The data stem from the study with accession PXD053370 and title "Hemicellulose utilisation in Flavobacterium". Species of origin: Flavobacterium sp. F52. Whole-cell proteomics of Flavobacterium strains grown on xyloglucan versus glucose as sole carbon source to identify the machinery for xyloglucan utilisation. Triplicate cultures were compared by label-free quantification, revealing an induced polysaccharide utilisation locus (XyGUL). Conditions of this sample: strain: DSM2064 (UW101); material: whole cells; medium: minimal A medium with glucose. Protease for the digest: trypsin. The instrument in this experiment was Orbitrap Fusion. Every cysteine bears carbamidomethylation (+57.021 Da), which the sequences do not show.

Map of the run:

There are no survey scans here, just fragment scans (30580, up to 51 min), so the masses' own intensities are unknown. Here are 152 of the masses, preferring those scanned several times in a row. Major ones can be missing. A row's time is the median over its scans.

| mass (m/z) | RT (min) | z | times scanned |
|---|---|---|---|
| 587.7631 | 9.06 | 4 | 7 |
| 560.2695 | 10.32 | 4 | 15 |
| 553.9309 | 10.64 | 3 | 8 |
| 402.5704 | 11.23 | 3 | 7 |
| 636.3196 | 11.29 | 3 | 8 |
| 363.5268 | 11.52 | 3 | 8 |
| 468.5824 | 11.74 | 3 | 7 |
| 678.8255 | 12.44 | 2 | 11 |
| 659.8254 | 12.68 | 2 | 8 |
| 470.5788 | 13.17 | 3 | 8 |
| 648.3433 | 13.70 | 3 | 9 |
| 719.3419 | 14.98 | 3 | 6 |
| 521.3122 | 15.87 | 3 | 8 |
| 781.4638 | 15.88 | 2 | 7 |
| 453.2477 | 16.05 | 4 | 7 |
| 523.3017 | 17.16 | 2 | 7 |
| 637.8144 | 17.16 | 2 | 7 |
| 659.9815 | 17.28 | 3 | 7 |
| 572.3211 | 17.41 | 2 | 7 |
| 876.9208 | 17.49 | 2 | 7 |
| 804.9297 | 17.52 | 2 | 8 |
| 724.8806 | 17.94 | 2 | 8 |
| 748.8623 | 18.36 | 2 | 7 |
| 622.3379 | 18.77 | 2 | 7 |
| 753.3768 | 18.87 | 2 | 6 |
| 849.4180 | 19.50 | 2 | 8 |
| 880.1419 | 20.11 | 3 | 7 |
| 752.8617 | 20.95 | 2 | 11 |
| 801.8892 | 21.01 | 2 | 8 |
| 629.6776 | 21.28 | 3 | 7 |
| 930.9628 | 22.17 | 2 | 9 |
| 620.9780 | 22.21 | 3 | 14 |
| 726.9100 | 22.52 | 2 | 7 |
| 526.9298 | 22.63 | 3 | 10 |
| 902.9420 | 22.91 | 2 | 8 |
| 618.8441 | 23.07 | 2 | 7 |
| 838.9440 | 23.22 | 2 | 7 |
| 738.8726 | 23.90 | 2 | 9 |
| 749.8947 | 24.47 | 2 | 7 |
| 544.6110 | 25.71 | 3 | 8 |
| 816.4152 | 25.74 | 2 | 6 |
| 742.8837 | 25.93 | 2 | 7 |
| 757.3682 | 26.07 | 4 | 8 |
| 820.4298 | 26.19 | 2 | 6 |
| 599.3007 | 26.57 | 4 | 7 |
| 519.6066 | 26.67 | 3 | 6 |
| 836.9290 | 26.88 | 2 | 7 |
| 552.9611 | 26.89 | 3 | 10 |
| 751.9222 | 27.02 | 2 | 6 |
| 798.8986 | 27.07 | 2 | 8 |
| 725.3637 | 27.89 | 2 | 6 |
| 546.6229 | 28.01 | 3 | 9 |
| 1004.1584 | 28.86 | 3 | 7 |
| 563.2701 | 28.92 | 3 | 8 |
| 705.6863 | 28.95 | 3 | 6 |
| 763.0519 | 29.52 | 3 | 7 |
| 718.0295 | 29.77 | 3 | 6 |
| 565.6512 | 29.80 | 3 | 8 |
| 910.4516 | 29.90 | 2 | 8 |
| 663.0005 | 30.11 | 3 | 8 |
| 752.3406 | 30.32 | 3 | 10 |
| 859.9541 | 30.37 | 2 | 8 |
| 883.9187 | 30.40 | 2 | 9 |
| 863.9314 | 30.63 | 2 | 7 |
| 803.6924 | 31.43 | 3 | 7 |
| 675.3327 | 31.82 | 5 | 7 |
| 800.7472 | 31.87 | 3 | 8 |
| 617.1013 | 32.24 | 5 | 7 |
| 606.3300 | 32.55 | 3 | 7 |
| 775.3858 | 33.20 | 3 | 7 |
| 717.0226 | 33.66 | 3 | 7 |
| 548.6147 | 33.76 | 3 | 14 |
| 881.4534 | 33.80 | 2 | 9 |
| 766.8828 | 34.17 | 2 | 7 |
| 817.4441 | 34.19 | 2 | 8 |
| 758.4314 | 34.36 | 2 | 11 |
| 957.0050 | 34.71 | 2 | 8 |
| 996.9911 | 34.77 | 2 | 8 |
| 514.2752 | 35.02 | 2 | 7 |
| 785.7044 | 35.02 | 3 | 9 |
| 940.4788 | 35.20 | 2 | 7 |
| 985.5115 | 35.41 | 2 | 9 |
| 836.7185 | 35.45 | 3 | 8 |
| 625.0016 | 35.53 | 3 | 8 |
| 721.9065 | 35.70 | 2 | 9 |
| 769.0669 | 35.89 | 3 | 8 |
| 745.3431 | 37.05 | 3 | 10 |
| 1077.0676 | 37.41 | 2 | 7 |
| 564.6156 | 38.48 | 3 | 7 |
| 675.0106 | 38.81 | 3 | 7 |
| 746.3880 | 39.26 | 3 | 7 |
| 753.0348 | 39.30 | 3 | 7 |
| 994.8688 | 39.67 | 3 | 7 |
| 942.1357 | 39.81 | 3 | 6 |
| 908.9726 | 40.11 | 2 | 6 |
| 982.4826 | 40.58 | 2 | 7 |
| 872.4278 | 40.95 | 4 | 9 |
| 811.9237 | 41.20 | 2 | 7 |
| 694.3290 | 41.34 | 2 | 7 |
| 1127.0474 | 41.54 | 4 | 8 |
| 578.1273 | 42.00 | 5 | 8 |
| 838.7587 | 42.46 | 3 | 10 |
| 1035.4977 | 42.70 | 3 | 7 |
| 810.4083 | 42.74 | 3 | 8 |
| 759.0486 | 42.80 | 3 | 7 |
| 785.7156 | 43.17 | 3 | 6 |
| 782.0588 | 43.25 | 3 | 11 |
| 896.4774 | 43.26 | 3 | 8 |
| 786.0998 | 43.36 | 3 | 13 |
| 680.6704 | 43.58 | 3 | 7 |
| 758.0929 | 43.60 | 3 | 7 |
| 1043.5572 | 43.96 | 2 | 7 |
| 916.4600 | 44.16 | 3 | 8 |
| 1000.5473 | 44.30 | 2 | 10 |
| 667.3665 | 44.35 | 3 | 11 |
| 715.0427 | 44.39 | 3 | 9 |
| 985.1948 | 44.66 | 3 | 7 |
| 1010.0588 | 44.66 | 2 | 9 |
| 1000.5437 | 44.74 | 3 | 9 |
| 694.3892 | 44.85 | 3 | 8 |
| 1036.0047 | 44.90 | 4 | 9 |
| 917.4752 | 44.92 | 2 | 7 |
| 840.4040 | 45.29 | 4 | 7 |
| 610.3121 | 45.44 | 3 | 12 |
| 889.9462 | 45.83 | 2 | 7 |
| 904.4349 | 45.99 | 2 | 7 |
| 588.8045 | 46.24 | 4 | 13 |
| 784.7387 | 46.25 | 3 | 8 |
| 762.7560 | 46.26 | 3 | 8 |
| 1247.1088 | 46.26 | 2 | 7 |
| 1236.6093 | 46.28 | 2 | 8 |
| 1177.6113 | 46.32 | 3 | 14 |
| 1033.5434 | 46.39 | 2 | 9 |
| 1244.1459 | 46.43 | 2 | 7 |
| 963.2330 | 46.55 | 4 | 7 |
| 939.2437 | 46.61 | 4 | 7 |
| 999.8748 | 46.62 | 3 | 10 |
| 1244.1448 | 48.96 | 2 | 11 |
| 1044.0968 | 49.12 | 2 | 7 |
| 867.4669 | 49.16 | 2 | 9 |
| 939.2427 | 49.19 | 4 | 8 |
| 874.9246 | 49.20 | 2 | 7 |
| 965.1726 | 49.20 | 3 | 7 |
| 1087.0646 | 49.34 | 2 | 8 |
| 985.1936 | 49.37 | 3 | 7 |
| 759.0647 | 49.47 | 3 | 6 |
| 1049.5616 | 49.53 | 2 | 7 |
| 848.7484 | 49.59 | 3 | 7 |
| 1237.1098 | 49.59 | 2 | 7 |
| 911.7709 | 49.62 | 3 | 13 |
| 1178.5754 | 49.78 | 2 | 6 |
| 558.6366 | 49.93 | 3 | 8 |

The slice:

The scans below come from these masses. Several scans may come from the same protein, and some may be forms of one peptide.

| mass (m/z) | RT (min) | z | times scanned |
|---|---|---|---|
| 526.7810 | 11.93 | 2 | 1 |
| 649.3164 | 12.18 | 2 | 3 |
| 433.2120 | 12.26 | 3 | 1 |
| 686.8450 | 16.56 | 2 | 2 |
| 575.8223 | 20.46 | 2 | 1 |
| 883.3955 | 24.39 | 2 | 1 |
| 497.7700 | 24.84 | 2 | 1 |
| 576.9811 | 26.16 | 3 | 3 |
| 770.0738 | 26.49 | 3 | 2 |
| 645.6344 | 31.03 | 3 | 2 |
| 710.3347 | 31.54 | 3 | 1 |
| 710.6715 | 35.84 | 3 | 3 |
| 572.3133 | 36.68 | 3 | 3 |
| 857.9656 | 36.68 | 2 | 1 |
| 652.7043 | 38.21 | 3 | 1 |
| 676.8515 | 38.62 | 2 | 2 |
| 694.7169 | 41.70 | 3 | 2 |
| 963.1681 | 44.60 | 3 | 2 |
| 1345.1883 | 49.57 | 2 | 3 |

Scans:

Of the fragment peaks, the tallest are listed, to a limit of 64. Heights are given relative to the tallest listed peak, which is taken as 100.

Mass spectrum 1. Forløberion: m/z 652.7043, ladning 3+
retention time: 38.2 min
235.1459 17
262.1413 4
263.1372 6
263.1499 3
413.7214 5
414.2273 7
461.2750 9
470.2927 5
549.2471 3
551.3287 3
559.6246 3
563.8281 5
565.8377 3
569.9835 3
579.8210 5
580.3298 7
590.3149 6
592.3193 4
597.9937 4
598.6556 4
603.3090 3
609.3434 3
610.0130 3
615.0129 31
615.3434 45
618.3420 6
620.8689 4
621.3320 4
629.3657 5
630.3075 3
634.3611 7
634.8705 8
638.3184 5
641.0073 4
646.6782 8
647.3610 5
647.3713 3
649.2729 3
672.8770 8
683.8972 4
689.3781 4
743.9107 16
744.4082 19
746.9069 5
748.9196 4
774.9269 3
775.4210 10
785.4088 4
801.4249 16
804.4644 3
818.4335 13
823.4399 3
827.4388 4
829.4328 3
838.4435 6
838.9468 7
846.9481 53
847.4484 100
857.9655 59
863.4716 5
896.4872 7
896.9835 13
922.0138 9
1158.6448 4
Peptide matches: {"IKIDFRPFIHVEGVSAK": "99%"}
Peaks accounted for:
* 461.2750 = y5
* 590.3149 = y6
* 689.3781 = y7
* 413.7214 = y8++
* 592.3193 = y11++
* 743.9107 = y13++
* 801.4249 = y14++
* 857.9655 = y15++
* 922.0138 = y16++
* 615.0129 = y16+++
* 470.2927 = b4
* 565.8377 = b9++
* 634.3611 = b10++
* 683.8972 = b11++
* 896.4872 = b16-H2O++
* 896.9835 = b16-NH3++
* 615.3434 = y16+++ isotope
* 744.4082 = y13++ isotope

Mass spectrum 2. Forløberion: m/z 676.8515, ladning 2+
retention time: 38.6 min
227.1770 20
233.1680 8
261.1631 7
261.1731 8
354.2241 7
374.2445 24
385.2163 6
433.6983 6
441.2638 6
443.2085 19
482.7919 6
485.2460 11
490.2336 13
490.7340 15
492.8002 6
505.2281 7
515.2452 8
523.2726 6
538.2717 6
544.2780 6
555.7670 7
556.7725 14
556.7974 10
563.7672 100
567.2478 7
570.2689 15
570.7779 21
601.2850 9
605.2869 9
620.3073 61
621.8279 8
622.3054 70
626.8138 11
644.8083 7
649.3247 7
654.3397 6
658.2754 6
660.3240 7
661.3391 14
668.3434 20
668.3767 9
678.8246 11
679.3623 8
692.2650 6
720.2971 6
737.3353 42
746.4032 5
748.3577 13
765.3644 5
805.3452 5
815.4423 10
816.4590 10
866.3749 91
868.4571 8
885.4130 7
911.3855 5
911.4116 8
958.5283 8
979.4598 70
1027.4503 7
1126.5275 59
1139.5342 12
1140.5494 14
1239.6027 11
Peptide matches: {"ILFLEDHYFR": "99%"}
Peaks accounted for:
* 485.2460 = y3
* 622.3054 = y4
* 737.3353 = y5
* 866.3749 = y6
* 433.6983 = y6++
* 979.4598 = y7
* 490.2336 = y7++
* 1126.5275 = y8
* 563.7672 = y8++
* 1239.6027 = y9
* 620.3073 = y9++
* 227.1770 = b2
* 374.2445 = b3
* 868.4571 = b7
* 605.2869 = y4-NH3
* 720.2971 = y5-NH3
* 668.3434 = p-NH3++
* 505.2281 = internal-FLED
* 490.7340 = y7++ isotope

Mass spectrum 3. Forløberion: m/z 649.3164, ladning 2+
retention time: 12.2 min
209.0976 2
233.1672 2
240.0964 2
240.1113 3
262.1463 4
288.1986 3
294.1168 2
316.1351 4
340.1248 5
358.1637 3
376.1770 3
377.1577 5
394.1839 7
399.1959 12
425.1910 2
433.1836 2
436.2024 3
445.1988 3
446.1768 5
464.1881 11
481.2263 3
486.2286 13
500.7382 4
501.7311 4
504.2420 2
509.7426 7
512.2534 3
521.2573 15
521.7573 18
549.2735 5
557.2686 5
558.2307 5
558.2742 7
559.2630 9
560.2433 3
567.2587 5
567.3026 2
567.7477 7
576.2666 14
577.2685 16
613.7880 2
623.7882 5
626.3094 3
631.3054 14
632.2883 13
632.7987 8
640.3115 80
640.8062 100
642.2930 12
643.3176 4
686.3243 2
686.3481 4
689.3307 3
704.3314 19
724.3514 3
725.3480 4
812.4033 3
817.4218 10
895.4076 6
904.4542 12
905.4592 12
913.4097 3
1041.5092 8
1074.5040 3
Peptide matches: {"QQHSIFASHDK": "99%"}
Peaks accounted for:
* 399.1959 = y3
* 486.2286 = y4
* 557.2686 = y5
* 704.3314 = y6
* 817.4218 = y7
* 904.4542 = y8
* 1041.5092 = y9
* 521.2573 = y9++
* 394.1839 = b3
* 812.4033 = b7
* 576.2666 = b10++
* 686.3243 = y6-H2O
* 512.2534 = y9-H2O++
* 240.0964 = b2-NH3
* 376.1770 = b3-H2O
* 377.1577 = b3-NH3
* 464.1881 = b4-NH3
* 577.2685 = b5-NH3
* 724.3514 = b6-NH3
* 509.7426 = b9-H2O++
* 567.2587 = b10-H2O++
* 567.7477 = b10-NH3++
* 640.3115 = p-H2O++
* 640.8062 = p-NH3++
* 340.1248 = internal-SHD
* 521.7573 = y9++ isotope
* 905.4592 = y8 isotope

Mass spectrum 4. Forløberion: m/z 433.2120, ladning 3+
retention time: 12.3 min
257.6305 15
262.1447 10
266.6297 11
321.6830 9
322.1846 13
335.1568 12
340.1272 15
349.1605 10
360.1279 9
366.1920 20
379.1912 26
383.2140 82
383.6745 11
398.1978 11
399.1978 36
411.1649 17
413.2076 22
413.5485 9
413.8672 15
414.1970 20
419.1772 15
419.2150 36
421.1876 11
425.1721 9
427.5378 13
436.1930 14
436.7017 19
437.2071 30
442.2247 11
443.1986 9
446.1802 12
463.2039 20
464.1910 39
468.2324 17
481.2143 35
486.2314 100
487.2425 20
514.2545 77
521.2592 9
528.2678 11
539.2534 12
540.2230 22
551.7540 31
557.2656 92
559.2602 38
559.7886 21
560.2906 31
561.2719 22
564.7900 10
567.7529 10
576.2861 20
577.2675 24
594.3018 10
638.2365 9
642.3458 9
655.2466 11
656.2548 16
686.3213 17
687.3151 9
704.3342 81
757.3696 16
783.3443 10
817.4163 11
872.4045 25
The same neutral mass as scan 3, in a different charge state and at about the same time. Shared peaks include scan 3's y3, y4, y5, y6, y7 and y9++.
Peptide matches: {"QQHSIFASHDK": "99%"}
Peaks accounted for:
* 399.1978 = y3
* 486.2314 = y4
* 557.2656 = y5
* 704.3342 = y6
* 817.4163 = y7
* 521.2592 = y9++
* 481.2143 = b4
* 594.3018 = b5
* 539.2534 = y5-H2O
* 686.3213 = y6-H2O
* 687.3151 = y6-NH3
* 463.2039 = b4-H2O
* 464.1910 = b4-NH3
* 576.2861 = b5-H2O
* 577.2675 = b5-NH3
* 398.1978 = b7-NH3++
* 567.7529 = b10-NH3++
* 366.1920 = a3
* 427.5378 = p-NH3+++
* 340.1272 = internal-SHD

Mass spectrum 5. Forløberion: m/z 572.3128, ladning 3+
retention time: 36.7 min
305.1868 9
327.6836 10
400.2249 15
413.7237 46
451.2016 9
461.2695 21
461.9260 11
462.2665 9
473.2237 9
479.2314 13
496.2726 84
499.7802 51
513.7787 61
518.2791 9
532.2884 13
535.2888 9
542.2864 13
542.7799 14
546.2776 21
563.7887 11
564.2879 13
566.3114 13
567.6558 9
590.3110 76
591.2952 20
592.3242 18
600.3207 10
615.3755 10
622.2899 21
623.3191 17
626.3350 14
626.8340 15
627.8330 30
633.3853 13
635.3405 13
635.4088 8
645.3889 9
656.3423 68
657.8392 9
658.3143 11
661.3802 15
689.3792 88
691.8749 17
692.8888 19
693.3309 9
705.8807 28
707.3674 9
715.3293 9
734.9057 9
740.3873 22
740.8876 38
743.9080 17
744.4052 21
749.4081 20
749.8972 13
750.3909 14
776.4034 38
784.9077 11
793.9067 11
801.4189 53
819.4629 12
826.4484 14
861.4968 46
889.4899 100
Compared with scan 1, this peptide measures about 241.17 Da lighter. The peaks in common include scan 1's y5, y6, y7, y8++, y11++, y13++ and y14++. Shifted by that mass, divided by the ion's charge: that scan's b10++ to 513.7787 (b8++ here).
Peptide matches: {"IDFRPFIHVEGVSAK": "99%"}
Peaks accounted for:
* 461.2695 = y5
* 590.3110 = y6
* 689.3792 = y7
* 826.4484 = y8
* 413.7237 = y8++
* 592.3242 = y11++
* 743.9080 = y13++
* 496.2726 = y13+++
* 801.4189 = y14++
* 532.2884 = b4
* 776.4034 = b6
* 889.4899 = b7
* 513.7787 = b8++
* 627.8330 = b10++
* 656.3423 = b11++
* 705.8807 = b12++
* 784.9077 = b14++
* 535.2888 = y10-NH3++
* 661.3802 = y12-H2O++
* 734.9057 = y13-H2O++
* 740.3873 = b13-H2O++
* 740.8876 = b13-NH3++
* 861.4968 = a7
* 566.3114 = p-H2O+++
* 744.4052 = y13++ isotope

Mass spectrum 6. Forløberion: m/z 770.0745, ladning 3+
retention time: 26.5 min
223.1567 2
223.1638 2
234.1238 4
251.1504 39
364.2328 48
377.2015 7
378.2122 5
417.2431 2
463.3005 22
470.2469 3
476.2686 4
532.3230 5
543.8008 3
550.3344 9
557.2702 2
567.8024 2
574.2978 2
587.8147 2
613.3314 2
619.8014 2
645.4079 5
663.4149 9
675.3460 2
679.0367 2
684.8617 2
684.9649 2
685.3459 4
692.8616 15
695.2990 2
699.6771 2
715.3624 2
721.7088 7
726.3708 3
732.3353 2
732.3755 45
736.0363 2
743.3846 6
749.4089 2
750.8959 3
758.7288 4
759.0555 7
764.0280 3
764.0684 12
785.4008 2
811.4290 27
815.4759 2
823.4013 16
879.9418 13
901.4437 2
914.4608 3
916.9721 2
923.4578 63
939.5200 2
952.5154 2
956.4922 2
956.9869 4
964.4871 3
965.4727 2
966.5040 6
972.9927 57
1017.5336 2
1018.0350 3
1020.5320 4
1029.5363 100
Peptide matches: {"IHLVSICTPNSFKPTHVTEK": "99%"}
Peaks accounted for:
* 377.2015 = y3
* 476.2686 = y4
* 613.3314 = y5
* 811.4290 = y7
* 939.5200 = y8
* 543.8008 = y9++
* 692.8616 = y12++
* 743.3846 = y13++
* 823.4013 = y14++
* 879.9418 = y15++
* 923.4578 = y16++
* 972.9927 = y17++
* 1029.5363 = y18++
* 732.3755 = y19+++
* 251.1504 = b2
* 364.2328 = b3
* 463.3005 = b4
* 550.3344 = b5
* 663.4149 = b6
* 685.3459 = b12++
* 916.9721 = b16++
* 966.5040 = b17++
* 914.4608 = y16-H2O++
* 964.4871 = y17-NH3++
* 1020.5320 = y18-H2O++
* 532.3230 = b5-H2O
* 645.4079 = b6-H2O
* 223.1567 = a2
* 764.0684 = p-H2O+++
* 574.2978 = internal-PNSFK

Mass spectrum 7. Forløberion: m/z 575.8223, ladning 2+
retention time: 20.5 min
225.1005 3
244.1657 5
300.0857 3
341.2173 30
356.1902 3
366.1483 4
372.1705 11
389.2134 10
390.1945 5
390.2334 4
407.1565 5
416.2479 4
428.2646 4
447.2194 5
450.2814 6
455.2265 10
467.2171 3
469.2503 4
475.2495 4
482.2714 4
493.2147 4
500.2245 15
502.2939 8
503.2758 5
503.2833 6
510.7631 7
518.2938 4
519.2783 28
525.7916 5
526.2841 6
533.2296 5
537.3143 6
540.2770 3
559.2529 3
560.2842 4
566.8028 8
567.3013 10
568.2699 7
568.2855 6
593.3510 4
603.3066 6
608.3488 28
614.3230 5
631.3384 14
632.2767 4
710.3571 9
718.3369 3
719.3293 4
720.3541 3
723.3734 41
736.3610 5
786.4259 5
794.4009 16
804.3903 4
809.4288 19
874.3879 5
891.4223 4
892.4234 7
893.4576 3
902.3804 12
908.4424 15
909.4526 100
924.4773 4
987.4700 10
Peptide matches: {"IKWDASFKR": "99%"}
Peaks accounted for:
* 450.2814 = y3
* 537.3143 = y4
* 608.3488 = y5
* 723.3734 = y6
* 909.4526 = y7
* 455.2265 = y7++
* 519.2783 = y8++
* 428.2646 = b3
* 614.3230 = b5
* 892.4234 = y7-NH3
* 510.7631 = y8-NH3++
* 567.3013 = p-NH3++
Probably co-isolated: AGLNYEINQK, charge 2, m/z 575.30; its peaks: b4 356.1902, y3 389.2134, y4 502.2939, y5 631.3384, y6 794.4009, y7 908.4424

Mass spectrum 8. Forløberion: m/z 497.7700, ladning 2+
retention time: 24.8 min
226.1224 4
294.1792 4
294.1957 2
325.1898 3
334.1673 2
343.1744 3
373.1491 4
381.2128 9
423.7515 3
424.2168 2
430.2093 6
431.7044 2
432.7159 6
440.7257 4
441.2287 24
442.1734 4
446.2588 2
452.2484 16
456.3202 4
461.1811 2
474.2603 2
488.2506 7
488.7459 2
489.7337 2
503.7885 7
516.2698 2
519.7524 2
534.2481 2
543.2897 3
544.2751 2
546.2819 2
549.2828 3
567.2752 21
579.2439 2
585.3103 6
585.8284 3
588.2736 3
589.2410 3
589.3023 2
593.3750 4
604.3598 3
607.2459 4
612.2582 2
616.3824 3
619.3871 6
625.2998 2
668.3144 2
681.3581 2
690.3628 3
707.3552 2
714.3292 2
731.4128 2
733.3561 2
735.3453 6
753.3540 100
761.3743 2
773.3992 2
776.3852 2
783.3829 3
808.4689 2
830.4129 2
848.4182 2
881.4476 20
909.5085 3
Against scan 7, the neutral mass is about 156.10 Da lighter. Shifted by that mass: that scan's y3 to 294.1792 (y2 here), y4 to 381.2128 (y3 here), y5 to 452.2484 (y4 here), y6 to 567.2752 (y5 here), y7 to 753.3540 (y6 here).
Peptide matches: {"IKWDASFK": "99%"}
Peaks accounted for:
* 294.1792 = y2
* 381.2128 = y3
* 452.2484 = y4
* 567.2752 = y5
* 753.3540 = y6
* 881.4476 = y7
* 441.2287 = y7++
* 543.2897 = b4
* 848.4182 = b7
* 735.3453 = y6-H2O
* 432.7159 = y7-NH3++
* 830.4129 = b7-H2O
* 373.1491 = internal-WDA
* 430.2093 = internal-KWD

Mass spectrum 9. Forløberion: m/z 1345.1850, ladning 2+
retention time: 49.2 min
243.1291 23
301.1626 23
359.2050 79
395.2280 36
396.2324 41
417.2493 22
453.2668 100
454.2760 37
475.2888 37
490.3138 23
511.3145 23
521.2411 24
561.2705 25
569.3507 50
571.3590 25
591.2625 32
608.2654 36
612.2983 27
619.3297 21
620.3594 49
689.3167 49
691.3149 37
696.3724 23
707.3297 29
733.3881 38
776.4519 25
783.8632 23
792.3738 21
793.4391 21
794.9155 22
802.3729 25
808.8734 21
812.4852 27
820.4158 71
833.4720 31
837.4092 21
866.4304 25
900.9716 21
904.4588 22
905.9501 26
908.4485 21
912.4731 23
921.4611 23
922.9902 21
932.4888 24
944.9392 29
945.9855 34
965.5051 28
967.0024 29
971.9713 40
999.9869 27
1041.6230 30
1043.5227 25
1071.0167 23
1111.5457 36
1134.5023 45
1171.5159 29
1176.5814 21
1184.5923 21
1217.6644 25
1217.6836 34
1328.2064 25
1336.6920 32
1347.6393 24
Peptide matches: {"GTFNTSVLGSFDVFPVTSGGVTTLTGK": "90%"}
Peaks accounted for:
* 620.3594 = y6
* 776.4519 = y8
* 833.4720 = y9
* 1217.6644 = y13
* 521.2411 = b5
* 608.2654 = b6
* 707.3297 = b7
* 820.4158 = b8
* 1111.5457 = b11
* 689.3167 = b7-H2O
* 1336.6920 = p-NH3++
Probably co-isolated: FIDALYNAYIGSDASMFEINPVLK, charge 2, m/z 1346.17; its peaks: y7 812.4852, b7 837.4092, b8 908.4485, b10 1184.5923

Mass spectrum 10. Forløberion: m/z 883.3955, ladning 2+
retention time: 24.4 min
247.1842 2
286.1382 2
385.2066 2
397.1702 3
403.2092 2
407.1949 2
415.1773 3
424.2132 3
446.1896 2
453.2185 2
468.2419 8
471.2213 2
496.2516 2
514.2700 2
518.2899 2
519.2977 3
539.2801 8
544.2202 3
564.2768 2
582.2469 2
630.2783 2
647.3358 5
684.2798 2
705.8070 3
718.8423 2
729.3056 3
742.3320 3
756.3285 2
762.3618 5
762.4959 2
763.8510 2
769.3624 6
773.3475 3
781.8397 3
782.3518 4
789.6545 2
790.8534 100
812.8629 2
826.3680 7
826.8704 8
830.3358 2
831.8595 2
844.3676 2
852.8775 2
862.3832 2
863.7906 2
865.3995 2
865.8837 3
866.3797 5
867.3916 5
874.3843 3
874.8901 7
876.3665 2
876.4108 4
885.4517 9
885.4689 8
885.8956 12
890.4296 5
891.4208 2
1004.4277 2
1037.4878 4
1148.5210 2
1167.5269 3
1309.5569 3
Peptide matches: {"NAPSTEEFQDETIER": "99%"}
Peaks accounted for:
* 518.2899 = y4
* 647.3358 = y5
* 762.3618 = y6
* 890.4296 = y7
* 1037.4878 = y8
* 742.3320 = y12++
* 790.8534 = y13++
* 826.3680 = y14++
* 471.2213 = b5
* 729.3056 = b7
* 876.3665 = b8
* 1004.4277 = b9
* 1148.5210 = y9-H2O
* 781.8397 = y13-H2O++
* 782.3518 = y13-NH3++
* 582.2469 = b6-H2O
* 874.3843 = p-H2O++
* 874.8901 = p-NH3++
* 286.1382 = internal-PST
* 544.2202 = internal-PSTEE
* 826.8704 = y14++ isotope

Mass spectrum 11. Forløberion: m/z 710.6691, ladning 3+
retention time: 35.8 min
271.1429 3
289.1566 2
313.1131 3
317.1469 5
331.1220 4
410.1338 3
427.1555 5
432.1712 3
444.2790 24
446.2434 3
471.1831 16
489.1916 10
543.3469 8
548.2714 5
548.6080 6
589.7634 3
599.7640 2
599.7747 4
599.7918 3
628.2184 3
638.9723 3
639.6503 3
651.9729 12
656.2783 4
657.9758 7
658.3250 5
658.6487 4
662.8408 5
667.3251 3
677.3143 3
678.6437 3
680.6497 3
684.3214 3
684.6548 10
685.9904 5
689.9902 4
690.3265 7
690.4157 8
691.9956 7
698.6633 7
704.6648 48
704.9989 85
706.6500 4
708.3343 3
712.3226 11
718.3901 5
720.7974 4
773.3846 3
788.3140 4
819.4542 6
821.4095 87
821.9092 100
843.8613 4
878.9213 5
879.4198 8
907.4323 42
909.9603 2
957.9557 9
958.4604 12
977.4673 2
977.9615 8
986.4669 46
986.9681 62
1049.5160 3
Peptide matches: {"GTGTGDPGYKFDDEFVPSLK": "99%"}
Peaks accounted for:
* 444.2790 = y4
* 543.3469 = y5
* 690.4157 = y6
* 819.4542 = y7
* 1049.5160 = y9
* 662.8408 = y11++
* 821.4095 = y14++
* 878.9213 = y15++
* 907.4323 = y16++
* 957.9557 = y17++
* 638.9723 = y17+++
* 986.4669 = y18++
* 657.9758 = y18+++
* 317.1469 = b4
* 489.1916 = b6
* 656.2783 = b13++
* 720.7974 = b14++
* 843.8613 = b16++
* 977.4673 = y18-H2O++
* 977.9615 = y18-NH3++
* 471.1831 = b6-H2O
* 788.3140 = b9-H2O
* 704.6648 = p-H2O+++
* 704.9989 = p-NH3+++
* 331.1220 = internal-GTGD
* 708.3343 = internal-PGYKFD
* 821.9092 = y14++ isotope
* 879.4198 = y15++ isotope
* 958.4604 = y17++ isotope
* 986.9681 = y18++ isotope

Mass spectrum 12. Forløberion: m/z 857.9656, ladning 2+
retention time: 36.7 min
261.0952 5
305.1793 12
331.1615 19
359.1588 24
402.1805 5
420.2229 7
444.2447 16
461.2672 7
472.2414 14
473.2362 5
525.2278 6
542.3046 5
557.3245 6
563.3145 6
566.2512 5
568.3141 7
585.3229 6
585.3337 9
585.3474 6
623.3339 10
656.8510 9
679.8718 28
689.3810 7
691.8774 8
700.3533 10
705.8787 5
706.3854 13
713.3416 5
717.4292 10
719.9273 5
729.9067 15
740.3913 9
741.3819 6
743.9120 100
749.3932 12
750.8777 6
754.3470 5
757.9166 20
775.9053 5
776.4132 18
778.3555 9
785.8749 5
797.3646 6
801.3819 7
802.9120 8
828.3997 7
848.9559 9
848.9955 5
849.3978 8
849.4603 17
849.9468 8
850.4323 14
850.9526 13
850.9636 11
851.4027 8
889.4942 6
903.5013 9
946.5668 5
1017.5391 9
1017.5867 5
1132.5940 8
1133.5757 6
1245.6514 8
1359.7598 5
The same neutral mass as scan 5, at another charge and at about the same time. The peaks in common include that scan's b6, b7, b12++, y5, y7 and y13++.
Peptide matches: {"IDFRPFIHVEGVSAK": "99%"}
Peaks accounted for:
* 305.1793 = y3
* 461.2672 = y5
* 689.3810 = y7
* 743.9120 = y13++
* 776.4132 = b6
* 889.4942 = b7
* 563.3145 = b9++
* 705.8787 = b12++
* 749.3932 = b13++
* 444.2447 = y5-NH3
* 740.3913 = b13-H2O++
* 775.9053 = b14-H2O++
* 848.9559 = p-H2O++
* 849.4603 = p-NH3++

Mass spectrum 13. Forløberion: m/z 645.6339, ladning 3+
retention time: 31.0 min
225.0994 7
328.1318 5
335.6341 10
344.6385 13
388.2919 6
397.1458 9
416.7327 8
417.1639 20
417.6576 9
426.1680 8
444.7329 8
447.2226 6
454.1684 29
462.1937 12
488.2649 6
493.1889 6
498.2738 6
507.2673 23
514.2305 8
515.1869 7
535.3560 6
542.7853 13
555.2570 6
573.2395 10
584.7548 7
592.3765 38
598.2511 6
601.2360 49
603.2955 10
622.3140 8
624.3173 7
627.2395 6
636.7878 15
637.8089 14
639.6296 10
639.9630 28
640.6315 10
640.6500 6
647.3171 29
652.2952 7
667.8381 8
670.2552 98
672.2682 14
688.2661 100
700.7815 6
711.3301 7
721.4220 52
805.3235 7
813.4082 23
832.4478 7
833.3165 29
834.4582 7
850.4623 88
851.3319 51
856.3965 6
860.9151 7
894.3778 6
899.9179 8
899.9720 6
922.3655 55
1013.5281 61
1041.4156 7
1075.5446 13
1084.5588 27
Peptide matches: {"HSGN[Deamidated]GFSYAYEEGFLKK": "95%"}
Peaks accounted for:
* 388.2919 = y3
* 535.3560 = y4
* 592.3765 = y5
* 721.4220 = y6
* 850.4623 = y7
* 1013.5281 = y8
* 507.2673 = y8++
* 1084.5588 = y9
* 542.7853 = y9++
* 624.3173 = y10++
* 667.8381 = y11++
* 225.0994 = b2
* 397.1458 = b4
* 454.1684 = b5
* 601.2360 = b6
* 688.2661 = b7
* 344.6385 = b7++
* 851.3319 = b8
* 426.1680 = b8++
* 922.3655 = b9
* 672.2682 = b12++
* 700.7815 = b13++
* 832.4478 = y7-H2O
* 416.7327 = y7-H2O++
* 670.2552 = b7-H2O
* 335.6341 = b7-H2O++
* 833.3165 = b8-H2O
* 417.1639 = b8-H2O++
* 417.6576 = b8-NH3++
* 573.2395 = a6
* 894.3778 = a9
* 639.6296 = p-H2O+++
* 639.9630 = p-NH3+++
* 447.2226 = internal-EGFL
* 493.1889 = internal-AYEE

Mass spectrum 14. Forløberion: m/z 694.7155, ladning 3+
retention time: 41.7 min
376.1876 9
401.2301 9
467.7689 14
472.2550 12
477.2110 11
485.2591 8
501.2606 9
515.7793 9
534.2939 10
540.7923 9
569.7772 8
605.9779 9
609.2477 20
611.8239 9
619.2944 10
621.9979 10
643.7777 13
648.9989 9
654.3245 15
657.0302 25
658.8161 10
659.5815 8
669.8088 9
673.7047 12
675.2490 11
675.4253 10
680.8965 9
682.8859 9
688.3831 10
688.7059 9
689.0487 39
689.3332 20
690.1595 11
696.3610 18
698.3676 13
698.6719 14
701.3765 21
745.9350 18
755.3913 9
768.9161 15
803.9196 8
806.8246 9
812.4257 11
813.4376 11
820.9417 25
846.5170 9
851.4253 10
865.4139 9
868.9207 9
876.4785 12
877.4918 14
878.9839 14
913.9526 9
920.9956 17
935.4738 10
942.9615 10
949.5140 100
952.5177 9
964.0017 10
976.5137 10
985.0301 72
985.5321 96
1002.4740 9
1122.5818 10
Peptide matches: {"IAGSIIEDLINKNPAASLDK": "90%"}
Peaks accounted for:
* 701.3765 = y7
* 472.2550 = y9++
* 820.9417 = y15++
* 877.4918 = y16++
* 920.9956 = y17++
* 949.5140 = y18++
* 985.0301 = y19++
* 755.3913 = y14-H2O++
* 812.4257 = y15-NH3++
* 976.5137 = y19-NH3++
* 1122.5818 = b11-NH3
* 682.8859 = b13-NH3++
* 688.7059 = p-H2O+++
* 689.0487 = p-NH3+++
* 985.5321 = y19++ isotope

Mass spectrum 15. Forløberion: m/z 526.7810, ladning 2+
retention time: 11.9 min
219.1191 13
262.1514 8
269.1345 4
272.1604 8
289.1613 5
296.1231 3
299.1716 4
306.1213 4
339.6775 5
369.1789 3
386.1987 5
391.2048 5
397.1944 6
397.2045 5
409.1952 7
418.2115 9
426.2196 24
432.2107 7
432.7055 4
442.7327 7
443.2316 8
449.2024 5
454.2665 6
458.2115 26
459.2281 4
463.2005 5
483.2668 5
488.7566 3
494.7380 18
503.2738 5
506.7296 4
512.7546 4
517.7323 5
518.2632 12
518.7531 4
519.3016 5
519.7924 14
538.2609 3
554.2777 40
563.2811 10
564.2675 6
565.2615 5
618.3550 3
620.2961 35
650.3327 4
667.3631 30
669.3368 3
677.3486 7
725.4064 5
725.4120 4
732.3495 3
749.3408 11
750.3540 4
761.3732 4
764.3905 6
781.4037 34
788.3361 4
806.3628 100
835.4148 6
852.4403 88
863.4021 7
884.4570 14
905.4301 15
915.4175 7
Peptide matches: {"SIANIQHNR": "99%"}
Peaks accounted for:
* 289.1613 = y2
* 426.2196 = y3
* 554.2777 = y4
* 667.3631 = y5
* 781.4037 = y6
* 391.2048 = y6++
* 852.4403 = y7
* 483.2668 = y8++
* 272.1604 = b3
* 386.1987 = b4
* 409.1952 = y3-NH3
* 650.3327 = y5-NH3
* 835.4148 = y7-NH3
* 418.2115 = y7-NH3++
* 369.1789 = b4-NH3
* 518.2632 = p-NH3++
* 299.1716 = internal-IAN
Probably co-isolated: M[Oxidation]VGEGSVDSR, charge 2, m/z 526.74; its peaks: y2 262.1514, y6 620.2961, y7 749.3408, y8 806.3628, y9 905.4301

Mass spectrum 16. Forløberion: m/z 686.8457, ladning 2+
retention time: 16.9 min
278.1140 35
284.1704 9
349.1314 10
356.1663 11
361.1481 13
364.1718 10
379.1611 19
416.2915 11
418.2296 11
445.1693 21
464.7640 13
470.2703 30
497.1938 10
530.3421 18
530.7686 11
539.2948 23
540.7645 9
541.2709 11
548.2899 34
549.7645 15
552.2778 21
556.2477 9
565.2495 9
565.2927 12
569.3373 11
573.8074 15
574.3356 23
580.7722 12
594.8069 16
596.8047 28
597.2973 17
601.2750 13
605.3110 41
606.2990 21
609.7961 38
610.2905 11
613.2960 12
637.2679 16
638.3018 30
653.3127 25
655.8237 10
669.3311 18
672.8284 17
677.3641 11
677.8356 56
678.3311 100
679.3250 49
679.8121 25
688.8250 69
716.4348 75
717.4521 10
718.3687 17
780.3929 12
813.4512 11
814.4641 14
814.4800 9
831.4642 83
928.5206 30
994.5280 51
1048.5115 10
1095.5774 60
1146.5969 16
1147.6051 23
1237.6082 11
Peptide matches: {"YNTYDSVNIRK": "99%"}
Peaks accounted for:
* 416.2915 = y3
* 530.3421 = y4
* 716.4348 = y6
* 831.4642 = y7
* 994.5280 = y8
* 1095.5774 = y9
* 548.2899 = y9++
* 605.3110 = y10++
* 278.1140 = b2
* 379.1611 = b3
* 813.4512 = y7-H2O
* 539.2948 = y9-H2O++
* 596.8047 = y10-NH3++
* 361.1481 = b3-H2O
* 677.8356 = p-H2O++
* 678.3311 = p-NH3++

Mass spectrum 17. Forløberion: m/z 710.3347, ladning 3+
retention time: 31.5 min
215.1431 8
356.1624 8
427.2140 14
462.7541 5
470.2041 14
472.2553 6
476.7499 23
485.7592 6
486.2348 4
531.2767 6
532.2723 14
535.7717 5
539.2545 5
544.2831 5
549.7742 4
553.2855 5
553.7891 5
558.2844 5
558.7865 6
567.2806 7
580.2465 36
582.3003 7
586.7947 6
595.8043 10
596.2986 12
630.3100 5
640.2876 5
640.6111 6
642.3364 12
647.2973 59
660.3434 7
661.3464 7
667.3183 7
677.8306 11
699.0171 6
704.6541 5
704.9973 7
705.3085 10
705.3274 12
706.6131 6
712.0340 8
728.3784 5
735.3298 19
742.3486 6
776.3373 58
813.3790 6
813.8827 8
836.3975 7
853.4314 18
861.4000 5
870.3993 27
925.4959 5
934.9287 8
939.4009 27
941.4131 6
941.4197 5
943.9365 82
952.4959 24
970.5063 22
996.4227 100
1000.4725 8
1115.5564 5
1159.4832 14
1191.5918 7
Peptide matches: {"ELFNRPNVYGYEDDIER": "99%"}
Peaks accounted for:
* 532.2723 = y4
* 647.2973 = y5
* 776.3373 = y6
* 939.4009 = y7
* 470.2041 = y7++
* 996.4227 = y8
* 1159.4832 = y9
* 580.2465 = y9++
* 735.3298 = y12++
* 813.3790 = y13++
* 870.3993 = y14++
* 943.9365 = y15++
* 1000.4725 = y16++
* 667.3183 = y16+++
* 660.3434 = b5
* 970.5063 = b8
* 485.7592 = b8++
* 595.8043 = b10++
* 861.4000 = y14-H2O++
* 934.9287 = y15-H2O++
* 486.2348 = b4-H2O
* 642.3364 = b5-H2O
* 853.4314 = b7-H2O
* 427.2140 = b7-H2O++
* 952.4959 = b8-H2O
* 476.7499 = b8-H2O++
* 1115.5564 = b9-H2O
* 558.2844 = b9-H2O++
* 586.7947 = b10-H2O++
* 704.6541 = p-NH3+++
* 558.7865 = b9-H2O++ isotope
* 813.8827 = y13++ isotope

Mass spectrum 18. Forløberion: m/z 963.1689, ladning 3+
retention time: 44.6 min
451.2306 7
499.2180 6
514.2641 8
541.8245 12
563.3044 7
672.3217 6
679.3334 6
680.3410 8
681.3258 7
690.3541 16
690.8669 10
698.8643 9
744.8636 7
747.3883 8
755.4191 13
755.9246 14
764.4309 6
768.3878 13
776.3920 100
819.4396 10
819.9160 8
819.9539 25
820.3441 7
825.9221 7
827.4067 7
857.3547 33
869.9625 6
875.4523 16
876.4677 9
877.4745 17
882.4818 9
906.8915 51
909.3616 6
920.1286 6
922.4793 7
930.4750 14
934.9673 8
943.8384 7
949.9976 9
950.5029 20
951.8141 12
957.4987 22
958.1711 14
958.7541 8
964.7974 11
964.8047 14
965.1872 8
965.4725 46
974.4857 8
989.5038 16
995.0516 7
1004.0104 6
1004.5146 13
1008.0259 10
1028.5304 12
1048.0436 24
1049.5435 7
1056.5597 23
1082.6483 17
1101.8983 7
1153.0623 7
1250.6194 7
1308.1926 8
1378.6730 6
Peptide matches: {"EKVPNAEIFPISALQNFNVPEVFER": "99%"}
Peaks accounted for:
* 451.2306 = y3
* 679.3334 = y5
* 776.3920 = y6
* 875.4523 = y7
* 989.5038 = y8
* 1250.6194 = y10
* 1378.6730 = y11
* 930.4750 = y16++
* 1004.0104 = y17++
* 768.3878 = b7
* 1028.5304 = b9
* 563.3044 = b10++
* 698.8643 = b13++
* 755.4191 = b14++
* 819.4396 = b15++
* 876.4677 = b16++
* 949.9976 = b17++
* 1056.5597 = b19++
* 681.3258 = y11-NH3++
* 690.3541 = b13-NH3++
* 1048.0436 = b19-NH3++
* 957.4987 = p-NH3+++
* 755.9246 = b14++ isotope
* 950.5029 = b17++ isotope
* 1004.5146 = y17++ isotope

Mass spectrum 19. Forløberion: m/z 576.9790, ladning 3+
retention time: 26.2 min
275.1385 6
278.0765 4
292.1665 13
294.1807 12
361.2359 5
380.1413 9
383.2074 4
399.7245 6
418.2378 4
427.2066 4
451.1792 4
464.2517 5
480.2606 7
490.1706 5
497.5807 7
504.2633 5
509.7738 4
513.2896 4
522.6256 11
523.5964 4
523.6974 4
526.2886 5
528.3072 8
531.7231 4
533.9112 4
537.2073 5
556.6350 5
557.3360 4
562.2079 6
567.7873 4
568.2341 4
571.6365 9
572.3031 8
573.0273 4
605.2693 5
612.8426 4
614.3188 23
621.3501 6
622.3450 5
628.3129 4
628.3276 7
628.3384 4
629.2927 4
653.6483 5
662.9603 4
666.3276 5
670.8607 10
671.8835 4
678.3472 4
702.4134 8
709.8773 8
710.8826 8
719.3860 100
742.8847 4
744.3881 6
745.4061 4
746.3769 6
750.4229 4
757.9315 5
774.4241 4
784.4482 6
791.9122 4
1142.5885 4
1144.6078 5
Peptide matches: {"YKPISDYKNNLVFK": "90%"}
Peaks accounted for:
* 294.1807 = y2
* 513.2896 = y8++
* 614.3188 = y10++
* 670.8607 = y11++
* 719.3860 = y12++
* 522.6256 = y13+++
* 292.1665 = b2
* 791.9122 = b13++
* 774.4241 = y13-H2O++
* 275.1385 = b2-NH3
* 572.3031 = b5-NH3

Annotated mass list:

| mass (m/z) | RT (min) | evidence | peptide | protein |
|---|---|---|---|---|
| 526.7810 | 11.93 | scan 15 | SIANIQHNR | Formiminoglutamase (A0ABY0LSM0) |
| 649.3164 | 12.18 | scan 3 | QQHSIFASHDK | - |
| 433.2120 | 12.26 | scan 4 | QQHSIFASHDK | - |
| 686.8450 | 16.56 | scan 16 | YNTYDSVNIRK | Formiminoglutamase (A0ABY0LSM0) |
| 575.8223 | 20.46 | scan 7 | IKWDASFKR | Uncharacterized iron-regulated membrane protein (A0ABY0M279) |
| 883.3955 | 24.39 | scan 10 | NAPSTEEFQDETIER | - |
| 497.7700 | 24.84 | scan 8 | IKWDASFK | Uncharacterized iron-regulated membrane protein (A0ABY0M279) |
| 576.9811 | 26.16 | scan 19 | YKPISDYKNNLVFK | - |
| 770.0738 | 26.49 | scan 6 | IHLVSICTPNSFKPTHVTEK | - |
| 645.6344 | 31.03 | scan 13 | HSGN[Deamidated]GFSYAYEEGFLKK | Formiminoglutamase (A0ABY0LSM0) |
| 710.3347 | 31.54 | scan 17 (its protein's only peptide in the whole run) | ELFNRPNVYGYEDDIER | glgA (rests on one peptide) |
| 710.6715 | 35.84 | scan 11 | GTGTGDPGYKFDDEFVPSLK | - |
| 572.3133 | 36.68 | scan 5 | IDFRPFIHVEGVSAK | Uroporphyrinogen-III synthase (A0A1G5K631) |
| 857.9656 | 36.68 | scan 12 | IDFRPFIHVEGVSAK | Uroporphyrinogen-III synthase (A0A1G5K631) |
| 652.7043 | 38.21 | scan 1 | IKIDFRPFIHVEGVSAK | Uroporphyrinogen-III synthase (A0A1G5K631) |
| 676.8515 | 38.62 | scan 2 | ILFLEDHYFR | ilvE |
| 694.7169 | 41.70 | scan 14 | IAGSIIEDLINKNPAASLDK | - |
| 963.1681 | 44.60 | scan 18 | EKVPNAEIFPISALQNFNVPEVFER | - |
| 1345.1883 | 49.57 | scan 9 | GTFNTSVLGSFDVFPVTSGGVTTLTGK | - |

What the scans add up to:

- Scans 1, 5 and 12: 2 peptides of Uroporphyrinogen-III synthase (BB050_01962, A0A1G5K631, Flavobacterium anhuiense). These scans cover residues 29-45 of its 249 residues.
- Scans 7 and 8: 2 peptides of Uncharacterized iron-regulated membrane protein (SAMN02927916_4174, A0ABY0M279, Flavobacterium anhuiense). These scans cover residues 230-238 of its 457 residues.
- Scans 13, 15 and 16: 3 peptides of Formiminoglutamase (SAMN02927916_2574, A0ABY0LSM0, Flavobacterium anhuiense). These scans cover residues 79-87, 191-207 and 235-245 of its 345 residues.